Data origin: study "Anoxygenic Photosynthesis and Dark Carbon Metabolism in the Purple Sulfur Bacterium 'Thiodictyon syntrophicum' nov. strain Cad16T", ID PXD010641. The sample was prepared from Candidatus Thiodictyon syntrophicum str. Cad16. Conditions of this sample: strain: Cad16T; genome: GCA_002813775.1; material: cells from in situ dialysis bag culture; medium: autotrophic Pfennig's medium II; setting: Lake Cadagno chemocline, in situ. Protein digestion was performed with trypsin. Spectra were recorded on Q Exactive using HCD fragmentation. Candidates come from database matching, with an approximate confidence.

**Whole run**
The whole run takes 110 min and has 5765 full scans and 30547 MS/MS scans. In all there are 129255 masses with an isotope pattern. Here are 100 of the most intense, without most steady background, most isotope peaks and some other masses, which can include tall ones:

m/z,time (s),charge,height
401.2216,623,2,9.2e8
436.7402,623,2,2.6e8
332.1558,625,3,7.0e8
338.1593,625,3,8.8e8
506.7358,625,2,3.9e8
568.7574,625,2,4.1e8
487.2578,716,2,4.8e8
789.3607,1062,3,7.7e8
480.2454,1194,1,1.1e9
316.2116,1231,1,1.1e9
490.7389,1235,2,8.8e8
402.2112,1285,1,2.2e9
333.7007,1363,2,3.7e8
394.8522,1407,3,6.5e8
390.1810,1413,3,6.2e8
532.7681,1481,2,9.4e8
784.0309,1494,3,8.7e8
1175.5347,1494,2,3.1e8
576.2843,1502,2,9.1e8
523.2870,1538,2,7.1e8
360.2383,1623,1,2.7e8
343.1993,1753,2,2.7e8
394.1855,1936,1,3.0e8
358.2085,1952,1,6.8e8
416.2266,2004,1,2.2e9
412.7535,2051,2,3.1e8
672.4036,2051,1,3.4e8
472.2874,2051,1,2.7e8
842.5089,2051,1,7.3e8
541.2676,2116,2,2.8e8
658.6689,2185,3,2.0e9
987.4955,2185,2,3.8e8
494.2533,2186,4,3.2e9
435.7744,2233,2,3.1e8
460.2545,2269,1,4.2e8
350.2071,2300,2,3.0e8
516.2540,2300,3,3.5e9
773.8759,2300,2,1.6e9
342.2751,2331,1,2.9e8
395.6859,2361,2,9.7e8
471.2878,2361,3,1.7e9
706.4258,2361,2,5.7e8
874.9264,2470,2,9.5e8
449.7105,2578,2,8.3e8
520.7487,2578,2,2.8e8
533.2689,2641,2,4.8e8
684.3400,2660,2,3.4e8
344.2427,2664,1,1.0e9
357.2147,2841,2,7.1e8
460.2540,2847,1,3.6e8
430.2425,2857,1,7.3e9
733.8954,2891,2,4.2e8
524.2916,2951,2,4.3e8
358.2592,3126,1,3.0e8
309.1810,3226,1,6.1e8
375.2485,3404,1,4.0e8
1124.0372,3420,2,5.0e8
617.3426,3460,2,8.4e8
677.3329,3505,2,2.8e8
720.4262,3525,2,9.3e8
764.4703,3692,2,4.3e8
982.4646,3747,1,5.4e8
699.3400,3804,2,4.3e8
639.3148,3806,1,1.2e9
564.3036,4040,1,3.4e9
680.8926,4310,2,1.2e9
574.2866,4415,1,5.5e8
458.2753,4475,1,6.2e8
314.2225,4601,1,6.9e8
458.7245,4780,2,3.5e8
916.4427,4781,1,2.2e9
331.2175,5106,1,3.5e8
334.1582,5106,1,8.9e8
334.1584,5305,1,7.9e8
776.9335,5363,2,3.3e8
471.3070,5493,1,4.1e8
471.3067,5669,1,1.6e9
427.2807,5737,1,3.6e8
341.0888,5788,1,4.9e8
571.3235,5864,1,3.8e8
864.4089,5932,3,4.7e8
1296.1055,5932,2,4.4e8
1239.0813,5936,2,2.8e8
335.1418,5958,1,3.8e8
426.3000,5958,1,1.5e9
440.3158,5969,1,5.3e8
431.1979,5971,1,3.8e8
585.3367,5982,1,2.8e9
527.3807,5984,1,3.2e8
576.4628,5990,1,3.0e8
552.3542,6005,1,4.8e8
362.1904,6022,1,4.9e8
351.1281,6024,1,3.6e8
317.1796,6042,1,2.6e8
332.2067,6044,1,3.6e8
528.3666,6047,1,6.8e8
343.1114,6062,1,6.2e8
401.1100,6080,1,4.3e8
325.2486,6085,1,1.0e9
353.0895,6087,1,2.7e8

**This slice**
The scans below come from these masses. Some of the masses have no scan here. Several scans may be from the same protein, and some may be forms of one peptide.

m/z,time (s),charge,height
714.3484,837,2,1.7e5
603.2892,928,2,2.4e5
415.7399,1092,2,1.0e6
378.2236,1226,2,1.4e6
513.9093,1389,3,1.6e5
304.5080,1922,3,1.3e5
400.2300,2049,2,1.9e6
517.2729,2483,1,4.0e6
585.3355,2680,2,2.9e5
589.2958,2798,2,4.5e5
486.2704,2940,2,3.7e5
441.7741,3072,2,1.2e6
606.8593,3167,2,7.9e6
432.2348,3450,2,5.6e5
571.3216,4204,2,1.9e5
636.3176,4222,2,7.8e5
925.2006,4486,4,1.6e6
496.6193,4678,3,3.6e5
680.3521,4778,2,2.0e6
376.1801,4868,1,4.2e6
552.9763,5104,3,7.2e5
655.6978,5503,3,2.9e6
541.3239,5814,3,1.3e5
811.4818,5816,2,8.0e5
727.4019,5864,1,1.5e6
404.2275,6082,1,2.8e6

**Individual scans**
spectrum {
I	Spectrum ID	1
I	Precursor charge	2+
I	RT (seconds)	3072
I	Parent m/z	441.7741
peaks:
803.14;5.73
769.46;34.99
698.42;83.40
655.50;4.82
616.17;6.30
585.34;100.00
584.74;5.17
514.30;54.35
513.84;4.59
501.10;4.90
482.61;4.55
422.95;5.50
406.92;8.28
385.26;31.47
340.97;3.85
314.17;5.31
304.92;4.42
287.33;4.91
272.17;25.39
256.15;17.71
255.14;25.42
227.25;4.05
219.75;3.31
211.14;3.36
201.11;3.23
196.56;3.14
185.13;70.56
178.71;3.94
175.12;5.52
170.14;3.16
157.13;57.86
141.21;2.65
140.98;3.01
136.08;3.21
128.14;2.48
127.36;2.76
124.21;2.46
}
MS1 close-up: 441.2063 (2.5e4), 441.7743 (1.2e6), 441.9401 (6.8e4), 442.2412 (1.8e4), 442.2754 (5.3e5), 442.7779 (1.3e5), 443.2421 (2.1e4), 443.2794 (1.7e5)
Proposed peptide: LALAEIPR
Match probability: 0.99
Peak labels:
| m/z | ion |
|---|---|
| 157.13 | a2 |
| 175.12 | y1 |
| 185.13 | b2 |
| 211.14 | internal IP |
| 255.14 | y2-NH3 |
| 272.17 | y2 |
| 314.17 | internal LAE |
| 385.26 | y3 |
| 514.30 | y4 |
| 585.34 | y5 |
| 698.42 | y6 |
| 769.46 | y7 |

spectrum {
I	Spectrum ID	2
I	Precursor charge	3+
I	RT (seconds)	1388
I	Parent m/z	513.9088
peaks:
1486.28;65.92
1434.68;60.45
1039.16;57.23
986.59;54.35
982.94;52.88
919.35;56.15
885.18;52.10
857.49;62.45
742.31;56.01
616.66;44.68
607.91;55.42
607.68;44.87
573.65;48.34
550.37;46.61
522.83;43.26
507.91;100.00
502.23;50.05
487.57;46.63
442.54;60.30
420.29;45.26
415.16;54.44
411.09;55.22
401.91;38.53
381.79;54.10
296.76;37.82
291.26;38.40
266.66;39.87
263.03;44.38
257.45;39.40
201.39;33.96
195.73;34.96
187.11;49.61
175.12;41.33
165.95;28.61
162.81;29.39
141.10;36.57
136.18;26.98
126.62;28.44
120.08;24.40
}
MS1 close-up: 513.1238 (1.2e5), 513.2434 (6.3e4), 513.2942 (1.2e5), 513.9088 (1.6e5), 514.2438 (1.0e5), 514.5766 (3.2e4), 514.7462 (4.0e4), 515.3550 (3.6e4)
Proposed peptide: not identified

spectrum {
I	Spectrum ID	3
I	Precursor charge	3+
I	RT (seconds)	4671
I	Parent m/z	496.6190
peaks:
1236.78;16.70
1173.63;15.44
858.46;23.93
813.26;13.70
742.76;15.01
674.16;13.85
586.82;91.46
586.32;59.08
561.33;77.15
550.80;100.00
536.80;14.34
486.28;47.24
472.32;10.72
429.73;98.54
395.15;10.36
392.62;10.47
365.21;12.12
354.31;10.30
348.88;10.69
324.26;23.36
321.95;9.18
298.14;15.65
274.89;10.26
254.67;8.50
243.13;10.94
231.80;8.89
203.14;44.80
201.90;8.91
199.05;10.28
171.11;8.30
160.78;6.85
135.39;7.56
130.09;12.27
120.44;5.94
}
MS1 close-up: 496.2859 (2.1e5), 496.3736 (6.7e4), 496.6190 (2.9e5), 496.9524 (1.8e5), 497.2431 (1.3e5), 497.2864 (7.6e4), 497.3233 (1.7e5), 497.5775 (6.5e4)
Proposed peptide: GRPHLPAELEALLA as its M+1 isotope
Match probability: 0.99
Peak labels:
| m/z | ion |
|---|---|
| 203.14 | y2 |
| 243.13 | internal EL |
| 298.14 | internal PAE |
| 365.21 | b7^2 |
| 429.73 | b8^2 |
| 486.28 | b9^2 |
| 550.80 | b10^2 |
| 561.33 | b5 |
| 586.32 | b11^2 |
| 586.82 | b11^2 13C |
| 858.46 | b8 |

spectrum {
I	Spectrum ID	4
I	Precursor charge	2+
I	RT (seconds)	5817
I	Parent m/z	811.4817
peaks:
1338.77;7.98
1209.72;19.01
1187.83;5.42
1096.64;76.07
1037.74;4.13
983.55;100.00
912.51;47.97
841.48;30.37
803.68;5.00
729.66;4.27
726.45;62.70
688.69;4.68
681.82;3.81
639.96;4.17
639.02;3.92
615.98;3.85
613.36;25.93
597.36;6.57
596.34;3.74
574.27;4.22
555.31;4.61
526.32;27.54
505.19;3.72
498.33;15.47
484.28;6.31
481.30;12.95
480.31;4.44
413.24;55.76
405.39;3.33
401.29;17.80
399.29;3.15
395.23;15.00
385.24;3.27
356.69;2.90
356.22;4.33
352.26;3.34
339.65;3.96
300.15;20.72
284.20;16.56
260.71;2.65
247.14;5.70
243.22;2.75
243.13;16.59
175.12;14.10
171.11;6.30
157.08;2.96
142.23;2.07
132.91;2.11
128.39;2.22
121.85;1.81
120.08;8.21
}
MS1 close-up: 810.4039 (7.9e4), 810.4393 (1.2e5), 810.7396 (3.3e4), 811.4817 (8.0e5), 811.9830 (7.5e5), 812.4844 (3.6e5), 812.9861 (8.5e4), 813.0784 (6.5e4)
Proposed peptide: LGIEIIAADIPDLLR
Match probability: 0.99
Peak labels:
| m/z | ion |
|---|---|
| 171.11 | b2 |
| 175.12 | y1 |
| 243.13 | internal IE |
| 284.20 | b3 |
| 300.15 | internal GIE |
| 356.22 | internal IEI |
| 385.24 | a4 |
| 395.23 | b4-H2O |
| 401.29 | y3 |
| 413.24 | b4 |
| 498.33 | a5 |
| 526.32 | b5 |
| 596.34 | y5-NH3 |
| 613.36 | y5 |
| 726.45 | y6 |
| 841.48 | y7 |
| 912.51 | y8 |
| 983.55 | y9 |
| 1096.64 | y10 |
| 1209.72 | y11 |
| 1338.77 | y12 |

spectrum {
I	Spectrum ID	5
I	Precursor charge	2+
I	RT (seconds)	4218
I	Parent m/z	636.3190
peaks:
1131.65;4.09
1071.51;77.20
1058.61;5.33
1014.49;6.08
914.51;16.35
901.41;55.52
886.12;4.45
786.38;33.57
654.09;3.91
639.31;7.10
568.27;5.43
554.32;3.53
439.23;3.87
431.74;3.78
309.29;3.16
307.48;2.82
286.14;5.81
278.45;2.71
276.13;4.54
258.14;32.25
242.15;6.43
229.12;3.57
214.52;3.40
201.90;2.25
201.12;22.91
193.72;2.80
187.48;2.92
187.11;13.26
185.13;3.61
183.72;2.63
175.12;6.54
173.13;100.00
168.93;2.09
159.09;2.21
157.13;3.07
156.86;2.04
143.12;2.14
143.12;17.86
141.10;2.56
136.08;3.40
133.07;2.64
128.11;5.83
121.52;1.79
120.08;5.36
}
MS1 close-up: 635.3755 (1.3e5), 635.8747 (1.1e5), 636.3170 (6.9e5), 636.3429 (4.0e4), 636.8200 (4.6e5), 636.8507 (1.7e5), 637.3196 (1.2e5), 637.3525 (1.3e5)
Proposed peptide: SIGIDFAEYTR
Match probability: 0.99
Peak labels:
| m/z | ion |
|---|---|
| 120.08 | imm. F |
| 136.08 | imm. Y |
| 173.13 | a2 |
| 175.12 | y1 |
| 201.12 | b2 |
| 229.12 | internal ID |
| 258.14 | b3 |
| 286.14 | internal GID |
| 439.23 | y3 |
| 568.27 | y4 |
| 639.31 | y5 |
| 786.38 | y6 |
| 901.41 | y7 |
| 1014.49 | y8 |
| 1071.51 | y9 |

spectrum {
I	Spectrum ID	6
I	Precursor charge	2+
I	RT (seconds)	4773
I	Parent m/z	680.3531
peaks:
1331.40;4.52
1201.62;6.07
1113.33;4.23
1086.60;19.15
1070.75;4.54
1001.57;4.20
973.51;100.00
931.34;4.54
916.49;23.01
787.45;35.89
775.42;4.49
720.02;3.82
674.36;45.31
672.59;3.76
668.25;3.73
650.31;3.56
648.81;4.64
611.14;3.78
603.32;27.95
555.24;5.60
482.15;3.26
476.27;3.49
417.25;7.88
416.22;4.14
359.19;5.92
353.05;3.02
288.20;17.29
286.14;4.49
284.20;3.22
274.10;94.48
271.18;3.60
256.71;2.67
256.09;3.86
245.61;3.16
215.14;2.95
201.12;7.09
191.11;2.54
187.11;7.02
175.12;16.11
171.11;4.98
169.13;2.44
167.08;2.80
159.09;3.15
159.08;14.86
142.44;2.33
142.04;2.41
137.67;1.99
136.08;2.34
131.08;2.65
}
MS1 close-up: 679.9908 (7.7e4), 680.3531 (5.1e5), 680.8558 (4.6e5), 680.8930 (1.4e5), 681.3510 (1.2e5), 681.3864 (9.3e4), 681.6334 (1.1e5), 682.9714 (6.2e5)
Proposed peptide: TGDLGELAWELR
Match probability: 0.90
Peak labels:
| m/z | ion |
|---|---|
| 131.08 | a2 |
| 159.08 | b2 |
| 159.09 | imm. W |
| 171.11 | internal LG |
| 175.12 | y1 |
| 256.09 | b3-H2O |
| 271.18 | y2-NH3 |
| 274.10 | b3 |
| 286.14 | internal GDL |
| 288.20 | y2 |
| 417.25 | y3 |
| 555.24 | b6-H2O |
| 603.32 | y4 |
| 674.36 | y5 |
| 787.45 | y6 |
| 916.49 | y7 |
| 973.51 | y8 |
| 1086.60 | y9 |
| 1201.62 | y10 |

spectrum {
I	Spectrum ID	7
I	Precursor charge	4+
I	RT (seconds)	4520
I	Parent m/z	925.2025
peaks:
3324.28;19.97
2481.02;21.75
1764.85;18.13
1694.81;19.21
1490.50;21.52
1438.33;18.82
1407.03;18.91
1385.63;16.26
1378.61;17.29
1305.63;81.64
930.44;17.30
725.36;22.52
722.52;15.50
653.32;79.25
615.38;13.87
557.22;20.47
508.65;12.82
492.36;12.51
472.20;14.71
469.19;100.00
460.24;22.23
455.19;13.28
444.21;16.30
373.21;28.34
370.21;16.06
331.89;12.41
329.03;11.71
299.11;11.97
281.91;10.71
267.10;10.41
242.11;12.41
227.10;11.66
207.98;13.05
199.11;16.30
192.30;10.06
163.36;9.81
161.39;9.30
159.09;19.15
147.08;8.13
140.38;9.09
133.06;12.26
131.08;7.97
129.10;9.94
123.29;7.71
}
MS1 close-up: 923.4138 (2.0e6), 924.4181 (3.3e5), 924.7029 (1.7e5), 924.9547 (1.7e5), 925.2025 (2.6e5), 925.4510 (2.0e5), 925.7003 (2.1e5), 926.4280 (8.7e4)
Proposed peptide: none found

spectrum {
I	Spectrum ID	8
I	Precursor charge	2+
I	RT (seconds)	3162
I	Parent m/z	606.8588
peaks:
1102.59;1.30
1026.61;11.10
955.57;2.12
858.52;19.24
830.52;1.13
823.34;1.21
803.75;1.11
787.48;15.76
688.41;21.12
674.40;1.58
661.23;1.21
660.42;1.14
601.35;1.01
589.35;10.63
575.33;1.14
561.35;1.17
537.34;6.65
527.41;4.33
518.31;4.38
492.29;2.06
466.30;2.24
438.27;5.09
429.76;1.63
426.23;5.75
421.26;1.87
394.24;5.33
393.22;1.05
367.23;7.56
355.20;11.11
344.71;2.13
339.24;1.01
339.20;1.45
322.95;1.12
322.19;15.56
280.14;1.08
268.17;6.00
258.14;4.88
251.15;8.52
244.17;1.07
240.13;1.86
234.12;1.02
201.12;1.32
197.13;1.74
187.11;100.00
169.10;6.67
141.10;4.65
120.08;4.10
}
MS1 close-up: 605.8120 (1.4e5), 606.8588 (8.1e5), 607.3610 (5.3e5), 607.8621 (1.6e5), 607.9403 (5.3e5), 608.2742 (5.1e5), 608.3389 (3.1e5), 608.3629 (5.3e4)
Proposed peptide: not identified

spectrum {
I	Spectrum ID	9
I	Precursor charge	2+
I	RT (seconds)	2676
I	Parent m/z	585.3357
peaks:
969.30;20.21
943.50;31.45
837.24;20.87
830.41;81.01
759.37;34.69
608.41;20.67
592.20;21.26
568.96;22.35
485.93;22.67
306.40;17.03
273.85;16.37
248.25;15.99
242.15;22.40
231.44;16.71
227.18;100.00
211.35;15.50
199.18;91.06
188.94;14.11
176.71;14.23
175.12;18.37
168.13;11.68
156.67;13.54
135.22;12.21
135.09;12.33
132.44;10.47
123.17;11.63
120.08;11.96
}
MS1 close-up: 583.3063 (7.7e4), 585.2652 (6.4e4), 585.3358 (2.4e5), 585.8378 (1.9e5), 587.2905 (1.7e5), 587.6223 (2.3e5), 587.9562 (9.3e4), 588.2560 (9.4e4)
Proposed peptide: ILIAGGGNIGER
Match probability: 0.90
Peak labels:
| m/z | ion |
|---|---|
| 175.12 | y1 |
| 199.18 | a2 |
| 227.18 | b2 |
| 242.15 | internal IAG |
| 759.37 | y8 |
| 830.41 | y9 |
| 943.50 | y10 |

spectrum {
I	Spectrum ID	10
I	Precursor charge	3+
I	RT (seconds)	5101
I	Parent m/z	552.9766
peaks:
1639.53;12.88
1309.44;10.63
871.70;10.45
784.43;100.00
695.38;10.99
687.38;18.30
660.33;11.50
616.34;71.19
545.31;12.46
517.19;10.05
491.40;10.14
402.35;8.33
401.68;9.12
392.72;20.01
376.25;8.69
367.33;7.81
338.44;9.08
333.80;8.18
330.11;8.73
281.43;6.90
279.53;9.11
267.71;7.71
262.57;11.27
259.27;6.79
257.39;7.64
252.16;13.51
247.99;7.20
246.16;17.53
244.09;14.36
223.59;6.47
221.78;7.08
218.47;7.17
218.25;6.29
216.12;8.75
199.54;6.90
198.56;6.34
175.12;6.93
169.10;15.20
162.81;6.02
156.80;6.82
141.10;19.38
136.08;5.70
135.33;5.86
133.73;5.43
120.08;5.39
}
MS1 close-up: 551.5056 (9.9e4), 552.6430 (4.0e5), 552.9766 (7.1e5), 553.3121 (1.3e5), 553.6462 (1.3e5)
Proposed peptide: unassigned

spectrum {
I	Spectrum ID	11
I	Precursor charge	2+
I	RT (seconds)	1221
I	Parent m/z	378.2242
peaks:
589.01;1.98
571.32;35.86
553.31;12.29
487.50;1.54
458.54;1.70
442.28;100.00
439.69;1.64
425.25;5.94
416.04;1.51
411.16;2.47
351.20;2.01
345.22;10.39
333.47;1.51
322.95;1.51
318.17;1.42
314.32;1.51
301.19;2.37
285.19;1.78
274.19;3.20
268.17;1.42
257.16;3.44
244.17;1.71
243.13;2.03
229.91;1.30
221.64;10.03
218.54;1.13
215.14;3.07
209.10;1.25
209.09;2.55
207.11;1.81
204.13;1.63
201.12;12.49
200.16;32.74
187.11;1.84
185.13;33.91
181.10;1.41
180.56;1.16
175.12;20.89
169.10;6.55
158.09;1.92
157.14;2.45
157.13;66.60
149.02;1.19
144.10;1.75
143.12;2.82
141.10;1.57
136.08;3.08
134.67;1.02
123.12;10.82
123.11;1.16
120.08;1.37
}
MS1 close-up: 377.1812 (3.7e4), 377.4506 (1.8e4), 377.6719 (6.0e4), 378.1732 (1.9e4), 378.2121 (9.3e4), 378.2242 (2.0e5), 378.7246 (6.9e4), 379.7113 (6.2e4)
Proposed peptide: ALEPAVR
Match probability: 0.98
Peak labels:
| m/z | ion |
|---|---|
| 141.10 | internal PA-CO |
| 157.13 | a2 |
| 158.09 | y1-NH3 |
| 169.10 | internal PA |
| 175.12 | y1 |
| 185.13 | b2 |
| 215.14 | internal LE-CO |
| 221.64 | y4^2 |
| 243.13 | internal LE |
| 257.16 | y2-NH3 |
| 268.17 | internal PAV |
| 274.19 | y2 |
| 345.22 | y3 |
| 425.25 | y4-NH3 |
| 442.28 | y4 |
| 553.31 | y5-H2O |
| 571.32 | y5 |

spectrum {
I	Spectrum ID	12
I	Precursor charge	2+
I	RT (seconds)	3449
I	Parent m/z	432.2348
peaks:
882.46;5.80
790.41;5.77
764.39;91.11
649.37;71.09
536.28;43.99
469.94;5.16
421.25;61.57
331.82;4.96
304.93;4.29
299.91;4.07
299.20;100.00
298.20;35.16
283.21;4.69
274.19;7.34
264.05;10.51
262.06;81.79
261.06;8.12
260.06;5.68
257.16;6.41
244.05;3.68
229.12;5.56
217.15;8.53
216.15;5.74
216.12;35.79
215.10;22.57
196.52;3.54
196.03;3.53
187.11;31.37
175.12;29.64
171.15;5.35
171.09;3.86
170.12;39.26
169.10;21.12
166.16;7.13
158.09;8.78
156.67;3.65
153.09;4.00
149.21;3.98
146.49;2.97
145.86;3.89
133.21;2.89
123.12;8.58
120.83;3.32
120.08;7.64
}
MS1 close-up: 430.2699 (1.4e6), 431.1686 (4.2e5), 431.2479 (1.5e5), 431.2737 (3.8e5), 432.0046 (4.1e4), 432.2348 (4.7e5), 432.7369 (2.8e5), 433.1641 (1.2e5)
Proposed peptide: VDLDFVR
Match probability: 0.99
Peak labels:
| m/z | ion |
|---|---|
| 120.08 | imm. F |
| 158.09 | y1-NH3 |
| 175.12 | y1 |
| 187.11 | a2 |
| 215.10 | b2 |
| 229.12 | internal DL |
| 257.16 | y2-NH3 |
| 274.19 | y2 |
| 421.25 | y3 |
| 536.28 | y4 |
| 649.37 | y5 |
| 764.39 | y6 |

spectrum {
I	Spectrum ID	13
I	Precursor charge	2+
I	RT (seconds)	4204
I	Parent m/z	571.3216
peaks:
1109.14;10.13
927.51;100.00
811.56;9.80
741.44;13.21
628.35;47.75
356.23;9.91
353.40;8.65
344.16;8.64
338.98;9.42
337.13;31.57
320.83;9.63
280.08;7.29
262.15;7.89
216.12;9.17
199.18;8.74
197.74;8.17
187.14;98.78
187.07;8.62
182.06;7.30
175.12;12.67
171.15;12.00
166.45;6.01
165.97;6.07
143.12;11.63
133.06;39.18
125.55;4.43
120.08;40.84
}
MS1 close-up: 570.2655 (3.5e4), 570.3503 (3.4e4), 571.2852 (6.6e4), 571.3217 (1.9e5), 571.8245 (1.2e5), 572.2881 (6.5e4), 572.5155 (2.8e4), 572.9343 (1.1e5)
Proposed peptide: TLGELPAWVR
Match probability: 0.90
Peak labels:
| m/z | ion |
|---|---|
| 175.12 | y1 |
| 187.07 | internal GE |
| 187.14 | a2 |
| 628.35 | y5 |
| 741.44 | y6 |
| 927.51 | y8 |

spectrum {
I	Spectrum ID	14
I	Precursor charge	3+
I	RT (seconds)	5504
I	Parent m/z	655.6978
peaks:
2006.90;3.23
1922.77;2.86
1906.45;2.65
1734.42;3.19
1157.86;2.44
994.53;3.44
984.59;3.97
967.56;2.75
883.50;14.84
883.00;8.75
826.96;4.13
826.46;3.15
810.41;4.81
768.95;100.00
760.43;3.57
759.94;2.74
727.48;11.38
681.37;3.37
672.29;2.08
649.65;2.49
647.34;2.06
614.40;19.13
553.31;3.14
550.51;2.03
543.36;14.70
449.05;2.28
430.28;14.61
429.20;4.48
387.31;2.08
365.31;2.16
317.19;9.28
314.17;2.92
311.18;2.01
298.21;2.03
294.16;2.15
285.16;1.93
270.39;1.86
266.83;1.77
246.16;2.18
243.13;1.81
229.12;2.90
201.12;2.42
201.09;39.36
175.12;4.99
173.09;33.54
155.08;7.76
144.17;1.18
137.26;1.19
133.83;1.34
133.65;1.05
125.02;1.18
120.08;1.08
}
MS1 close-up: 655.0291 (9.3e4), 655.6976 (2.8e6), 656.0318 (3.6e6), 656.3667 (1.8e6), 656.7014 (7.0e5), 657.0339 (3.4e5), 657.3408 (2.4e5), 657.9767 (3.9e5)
Proposed peptide: AELDPGRLEQELALLAAR
Match probability: 0.99
Peak labels:
| m/z | ion |
|---|---|
| 155.08 | internal PG |
| 173.09 | a2 |
| 175.12 | y1 |
| 201.09 | b2 |
| 201.12 | internal LD-CO |
| 229.12 | internal LD |
| 243.13 | internal EL |
| 246.16 | y2 |
| 298.21 | internal LAL |
| 311.18 | internal PGR |
| 314.17 | b3 |
| 317.19 | y3 |
| 429.20 | b4 |
| 430.28 | y4 |
| 543.36 | y5 |
| 553.31 | internal PGRLE |
| 614.40 | y6 |
| 681.37 | internal PGRLEQ |
| 727.48 | y7 |
| 759.94 | y14-H2O^2 |
| 760.43 | y14-NH3^2 |
| 768.95 | y14^2 |
| 826.46 | y15^2 |
| 826.96 | y15^2 13C |
| 883.00 | y16^2 |
| 883.50 | y16^2 13C |
| 967.56 | y9-NH3 |
| 984.59 | y9 |

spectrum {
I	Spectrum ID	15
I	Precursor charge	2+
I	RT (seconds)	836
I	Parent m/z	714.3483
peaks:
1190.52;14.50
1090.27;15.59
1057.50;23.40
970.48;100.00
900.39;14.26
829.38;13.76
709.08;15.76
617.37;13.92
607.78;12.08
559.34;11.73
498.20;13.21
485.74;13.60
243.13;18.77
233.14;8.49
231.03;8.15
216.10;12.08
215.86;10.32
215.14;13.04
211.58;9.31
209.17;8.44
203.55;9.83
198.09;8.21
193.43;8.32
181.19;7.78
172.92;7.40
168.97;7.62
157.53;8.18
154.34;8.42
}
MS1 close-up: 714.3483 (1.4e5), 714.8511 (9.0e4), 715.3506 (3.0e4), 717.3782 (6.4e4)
Proposed peptide: LEQSPEANAGQQR
Match probability: 0.75
Could also be: none of these, probability 0.25
Peak labels:
| m/z | ion |
|---|---|
| 198.09 | internal QS-H2O |
| 215.14 | a2 |
| 216.10 | internal QS |
| 243.13 | b2 |
| 485.74 | y9^2 |
| 970.48 | y9 |
| 1057.50 | y10 |

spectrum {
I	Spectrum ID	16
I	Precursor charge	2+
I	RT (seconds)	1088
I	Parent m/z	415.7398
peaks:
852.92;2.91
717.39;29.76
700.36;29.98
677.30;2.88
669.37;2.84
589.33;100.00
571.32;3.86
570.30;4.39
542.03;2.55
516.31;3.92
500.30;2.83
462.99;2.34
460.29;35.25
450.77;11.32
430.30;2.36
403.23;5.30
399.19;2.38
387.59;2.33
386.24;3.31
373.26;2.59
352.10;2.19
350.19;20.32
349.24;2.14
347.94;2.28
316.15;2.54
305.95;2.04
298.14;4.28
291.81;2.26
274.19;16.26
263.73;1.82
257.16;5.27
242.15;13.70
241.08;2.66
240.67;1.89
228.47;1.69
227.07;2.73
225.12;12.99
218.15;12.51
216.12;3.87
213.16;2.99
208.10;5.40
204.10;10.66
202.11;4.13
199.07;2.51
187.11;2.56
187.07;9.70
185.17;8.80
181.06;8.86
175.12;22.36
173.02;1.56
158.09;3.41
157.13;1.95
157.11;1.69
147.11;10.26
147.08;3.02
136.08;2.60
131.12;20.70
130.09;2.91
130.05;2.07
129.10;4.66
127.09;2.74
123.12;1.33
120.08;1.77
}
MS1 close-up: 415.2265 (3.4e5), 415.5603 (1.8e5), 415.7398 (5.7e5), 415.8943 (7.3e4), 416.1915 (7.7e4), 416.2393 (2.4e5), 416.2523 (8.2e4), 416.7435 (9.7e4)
Proposed peptide: LQESVVR
Match probability: 0.99
Peak labels:
| m/z | ion |
|---|---|
| 157.11 | y1-H2O |
| 158.09 | y1-NH3 |
| 175.12 | y1 |
| 187.11 | internal SV |
| 225.12 | b2-NH3 |
| 242.15 | b2 |
| 257.16 | y2-NH3 |
| 274.19 | y2 |
| 298.14 | internal ESV-H2O |
| 316.15 | internal ESV |
| 350.19 | y6-H2O^2 |
| 373.26 | y3 |
| 460.29 | y4 |
| 571.32 | y5-H2O |
| 589.33 | y5 |
| 700.36 | y6-NH3 |
| 717.39 | y6 |

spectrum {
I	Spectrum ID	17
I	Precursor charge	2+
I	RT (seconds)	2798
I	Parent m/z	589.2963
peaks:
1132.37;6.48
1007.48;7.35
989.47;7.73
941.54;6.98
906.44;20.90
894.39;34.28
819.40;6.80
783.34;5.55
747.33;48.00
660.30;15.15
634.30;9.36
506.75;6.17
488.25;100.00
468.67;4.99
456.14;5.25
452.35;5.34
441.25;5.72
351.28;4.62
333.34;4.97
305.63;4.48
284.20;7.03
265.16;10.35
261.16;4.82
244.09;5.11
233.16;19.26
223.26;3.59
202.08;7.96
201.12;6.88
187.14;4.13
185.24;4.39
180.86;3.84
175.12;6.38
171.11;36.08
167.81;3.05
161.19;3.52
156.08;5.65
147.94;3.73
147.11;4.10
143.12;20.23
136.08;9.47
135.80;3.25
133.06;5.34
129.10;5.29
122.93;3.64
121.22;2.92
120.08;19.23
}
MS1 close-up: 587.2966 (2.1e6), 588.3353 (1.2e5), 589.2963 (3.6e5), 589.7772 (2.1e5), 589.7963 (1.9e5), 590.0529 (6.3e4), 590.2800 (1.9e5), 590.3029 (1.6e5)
Proposed peptide: VALFSGDPSER
Match probability: 0.99
Peak labels:
| m/z | ion |
|---|---|
| 120.08 | imm. F |
| 143.12 | a2 |
| 171.11 | b2 |
| 175.12 | y1 |
| 233.16 | internal LF-CO |
| 261.16 | internal LF |
| 284.20 | b3 |
| 488.25 | y4 |
| 660.30 | y6 |
| 747.33 | y7 |
| 894.39 | y8 |
| 989.47 | y9-H2O |
| 1007.48 | y9 |

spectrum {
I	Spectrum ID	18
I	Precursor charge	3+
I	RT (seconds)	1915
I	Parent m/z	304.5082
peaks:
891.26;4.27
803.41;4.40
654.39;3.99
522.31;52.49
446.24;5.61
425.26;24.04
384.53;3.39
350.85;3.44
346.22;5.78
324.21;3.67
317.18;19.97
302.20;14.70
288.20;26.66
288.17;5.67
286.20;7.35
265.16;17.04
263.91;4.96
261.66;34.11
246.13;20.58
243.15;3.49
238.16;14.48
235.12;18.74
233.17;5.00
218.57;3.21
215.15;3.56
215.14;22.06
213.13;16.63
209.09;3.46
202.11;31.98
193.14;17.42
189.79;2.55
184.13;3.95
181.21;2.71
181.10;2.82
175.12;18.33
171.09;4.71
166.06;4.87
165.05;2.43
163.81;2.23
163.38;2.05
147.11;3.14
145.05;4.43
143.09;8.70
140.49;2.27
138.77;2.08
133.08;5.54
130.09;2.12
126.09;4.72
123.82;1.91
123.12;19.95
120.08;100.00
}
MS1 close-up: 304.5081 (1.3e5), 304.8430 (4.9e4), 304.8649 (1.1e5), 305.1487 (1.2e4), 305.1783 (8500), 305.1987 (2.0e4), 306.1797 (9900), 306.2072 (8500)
Proposed peptide: FLEPHLR
Match probability: 0.95
Peak labels:
| m/z | ion |
|---|---|
| 120.08 | imm. F |
| 175.12 | y1 |
| 213.13 | y3^2 |
| 233.17 | a2 |
| 235.12 | internal PH |
| 243.15 | b2-H2O |
| 261.66 | y4^2 |
| 288.20 | y2 |
| 317.18 | y5-H2O^2 |
| 425.26 | y3 |
| 522.31 | y4 |

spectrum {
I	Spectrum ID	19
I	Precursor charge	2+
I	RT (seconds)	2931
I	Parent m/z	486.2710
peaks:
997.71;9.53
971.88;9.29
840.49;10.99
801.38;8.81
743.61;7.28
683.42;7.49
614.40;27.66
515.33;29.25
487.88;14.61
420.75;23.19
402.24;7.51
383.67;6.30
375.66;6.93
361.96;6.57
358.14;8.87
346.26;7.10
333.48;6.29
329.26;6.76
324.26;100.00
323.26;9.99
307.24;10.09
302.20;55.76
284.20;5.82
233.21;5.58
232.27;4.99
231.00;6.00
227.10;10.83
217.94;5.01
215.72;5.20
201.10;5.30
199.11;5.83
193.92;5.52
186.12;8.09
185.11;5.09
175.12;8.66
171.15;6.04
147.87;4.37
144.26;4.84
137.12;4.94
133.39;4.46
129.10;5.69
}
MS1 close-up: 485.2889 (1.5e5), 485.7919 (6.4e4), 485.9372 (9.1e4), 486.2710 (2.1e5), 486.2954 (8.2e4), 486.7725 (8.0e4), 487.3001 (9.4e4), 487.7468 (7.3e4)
Proposed peptide: MPEVLAGVR
Match probability: 0.99
Peak labels:
| m/z | ion |
|---|---|
| 175.12 | y1 |
| 201.10 | a2 |
| 284.20 | internal VLA |
| 358.14 | b3 |
| 402.24 | y4 |
| 420.75 | y8^2 |
| 515.33 | y5 |
| 614.40 | y6 |
| 840.49 | y8 |

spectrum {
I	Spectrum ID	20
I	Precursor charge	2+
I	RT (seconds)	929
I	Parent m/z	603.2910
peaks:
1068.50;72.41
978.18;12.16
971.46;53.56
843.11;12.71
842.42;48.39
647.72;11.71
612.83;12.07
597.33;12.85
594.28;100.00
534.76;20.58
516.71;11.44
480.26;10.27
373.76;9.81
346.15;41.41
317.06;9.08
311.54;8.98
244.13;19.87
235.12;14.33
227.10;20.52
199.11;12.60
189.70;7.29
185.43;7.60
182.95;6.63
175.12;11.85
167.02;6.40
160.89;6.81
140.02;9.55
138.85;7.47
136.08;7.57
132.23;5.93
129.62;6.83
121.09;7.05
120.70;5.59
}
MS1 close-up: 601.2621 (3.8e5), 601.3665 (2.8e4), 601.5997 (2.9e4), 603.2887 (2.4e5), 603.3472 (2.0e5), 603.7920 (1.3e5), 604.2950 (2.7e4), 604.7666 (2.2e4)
Proposed peptide: HPEYQAYAAR
Match probability: 0.99
Peak labels:
| m/z | ion |
|---|---|
| 136.08 | imm. Y |
| 175.12 | y1 |
| 199.11 | internal PE-CO |
| 227.10 | internal PE |
| 235.12 | b2 |
| 346.15 | b3-H2O |
| 480.26 | y4 |
| 534.76 | y9^2 |
| 594.28 | precursor-H2O^2 |
| 842.42 | y7 |
| 971.46 | y8 |
| 1068.50 | y9 |

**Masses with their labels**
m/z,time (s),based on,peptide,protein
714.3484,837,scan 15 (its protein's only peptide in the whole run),LEQSPEANAGQQR (uncertain),"Helicase SNF2 (A0A2K8U9B0), if the peptide is right (rests on one peptide)"
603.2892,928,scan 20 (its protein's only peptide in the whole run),HPEYQAYAAR,Protein-S-isoprenylcysteine methyltransferase (A0A2K8U294) (rests on one peptide)
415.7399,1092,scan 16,LQESVVR,YicC family protein (A0A2K8UE10)
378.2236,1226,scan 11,ALEPAVR,YicC family protein (A0A2K8UE10)
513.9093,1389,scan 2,unlabelled,-
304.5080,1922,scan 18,FLEPHLR,YicC family protein (A0A2K8UE10)
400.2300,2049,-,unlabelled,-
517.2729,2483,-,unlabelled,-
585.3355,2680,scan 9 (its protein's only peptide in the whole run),ILIAGGGNIGER,Trk system potassium uptake protein TrkA (A0A2K8U1Y3) (rests on one peptide)
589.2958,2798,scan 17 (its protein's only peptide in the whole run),VALFSGDPSER,Uncharacterized protein (A0A2K8U6M7) (rests on one peptide)
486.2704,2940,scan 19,MPEVLAGVR,YicC family protein (A0A2K8UE10)
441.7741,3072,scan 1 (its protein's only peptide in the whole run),LALAEIPR,rnfA (rests on one peptide)
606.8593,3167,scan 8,unlabelled,-
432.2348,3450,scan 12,VDLDFVR,Thioesterase (A0A2K8UBF8)
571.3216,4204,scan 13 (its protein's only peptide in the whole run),TLGELPAWVR,rimO (rests on one peptide)
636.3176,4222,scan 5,SIGIDFAEYTR,Thioesterase (A0A2K8UBF8)
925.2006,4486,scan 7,unlabelled,-
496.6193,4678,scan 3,GRPHLPAELEALLA as its M+1 isotope,Thioesterase (A0A2K8UBF8)
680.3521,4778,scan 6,TGDLGELAWELR,YicC family protein (A0A2K8UE10)
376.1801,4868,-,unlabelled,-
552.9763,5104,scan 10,unlabelled,-
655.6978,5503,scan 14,AELDPGRLEQELALLAAR,YicC family protein (A0A2K8UE10)
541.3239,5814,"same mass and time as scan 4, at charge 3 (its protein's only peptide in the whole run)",LGIEIIAADIPDLLR,SIR2 family protein (A0A2K8UGP2) (rests on one peptide)
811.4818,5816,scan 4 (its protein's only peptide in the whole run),LGIEIIAADIPDLLR,SIR2 family protein (A0A2K8UGP2) (rests on one peptide)
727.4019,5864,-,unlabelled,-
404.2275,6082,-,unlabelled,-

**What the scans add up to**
- Scans 3, 5 and 12: 3 peptides of Thioesterase (THSYN_19505, A0A2K8UBF8, Candidatus Thiodictyon). These scans cover residues 42-52, 78-84 and 119-132 of its 132 residues.
- Scans 6, 11, 14, 16, 18 and 19: 6 peptides of YicC family protein (THSYN_24725, A0A2K8UE10, Candidatus Thiodictyon). These scans cover residues 14-25, 31-37, 44-50, 164-170, 175-183 and 195-212 of its 288 residues.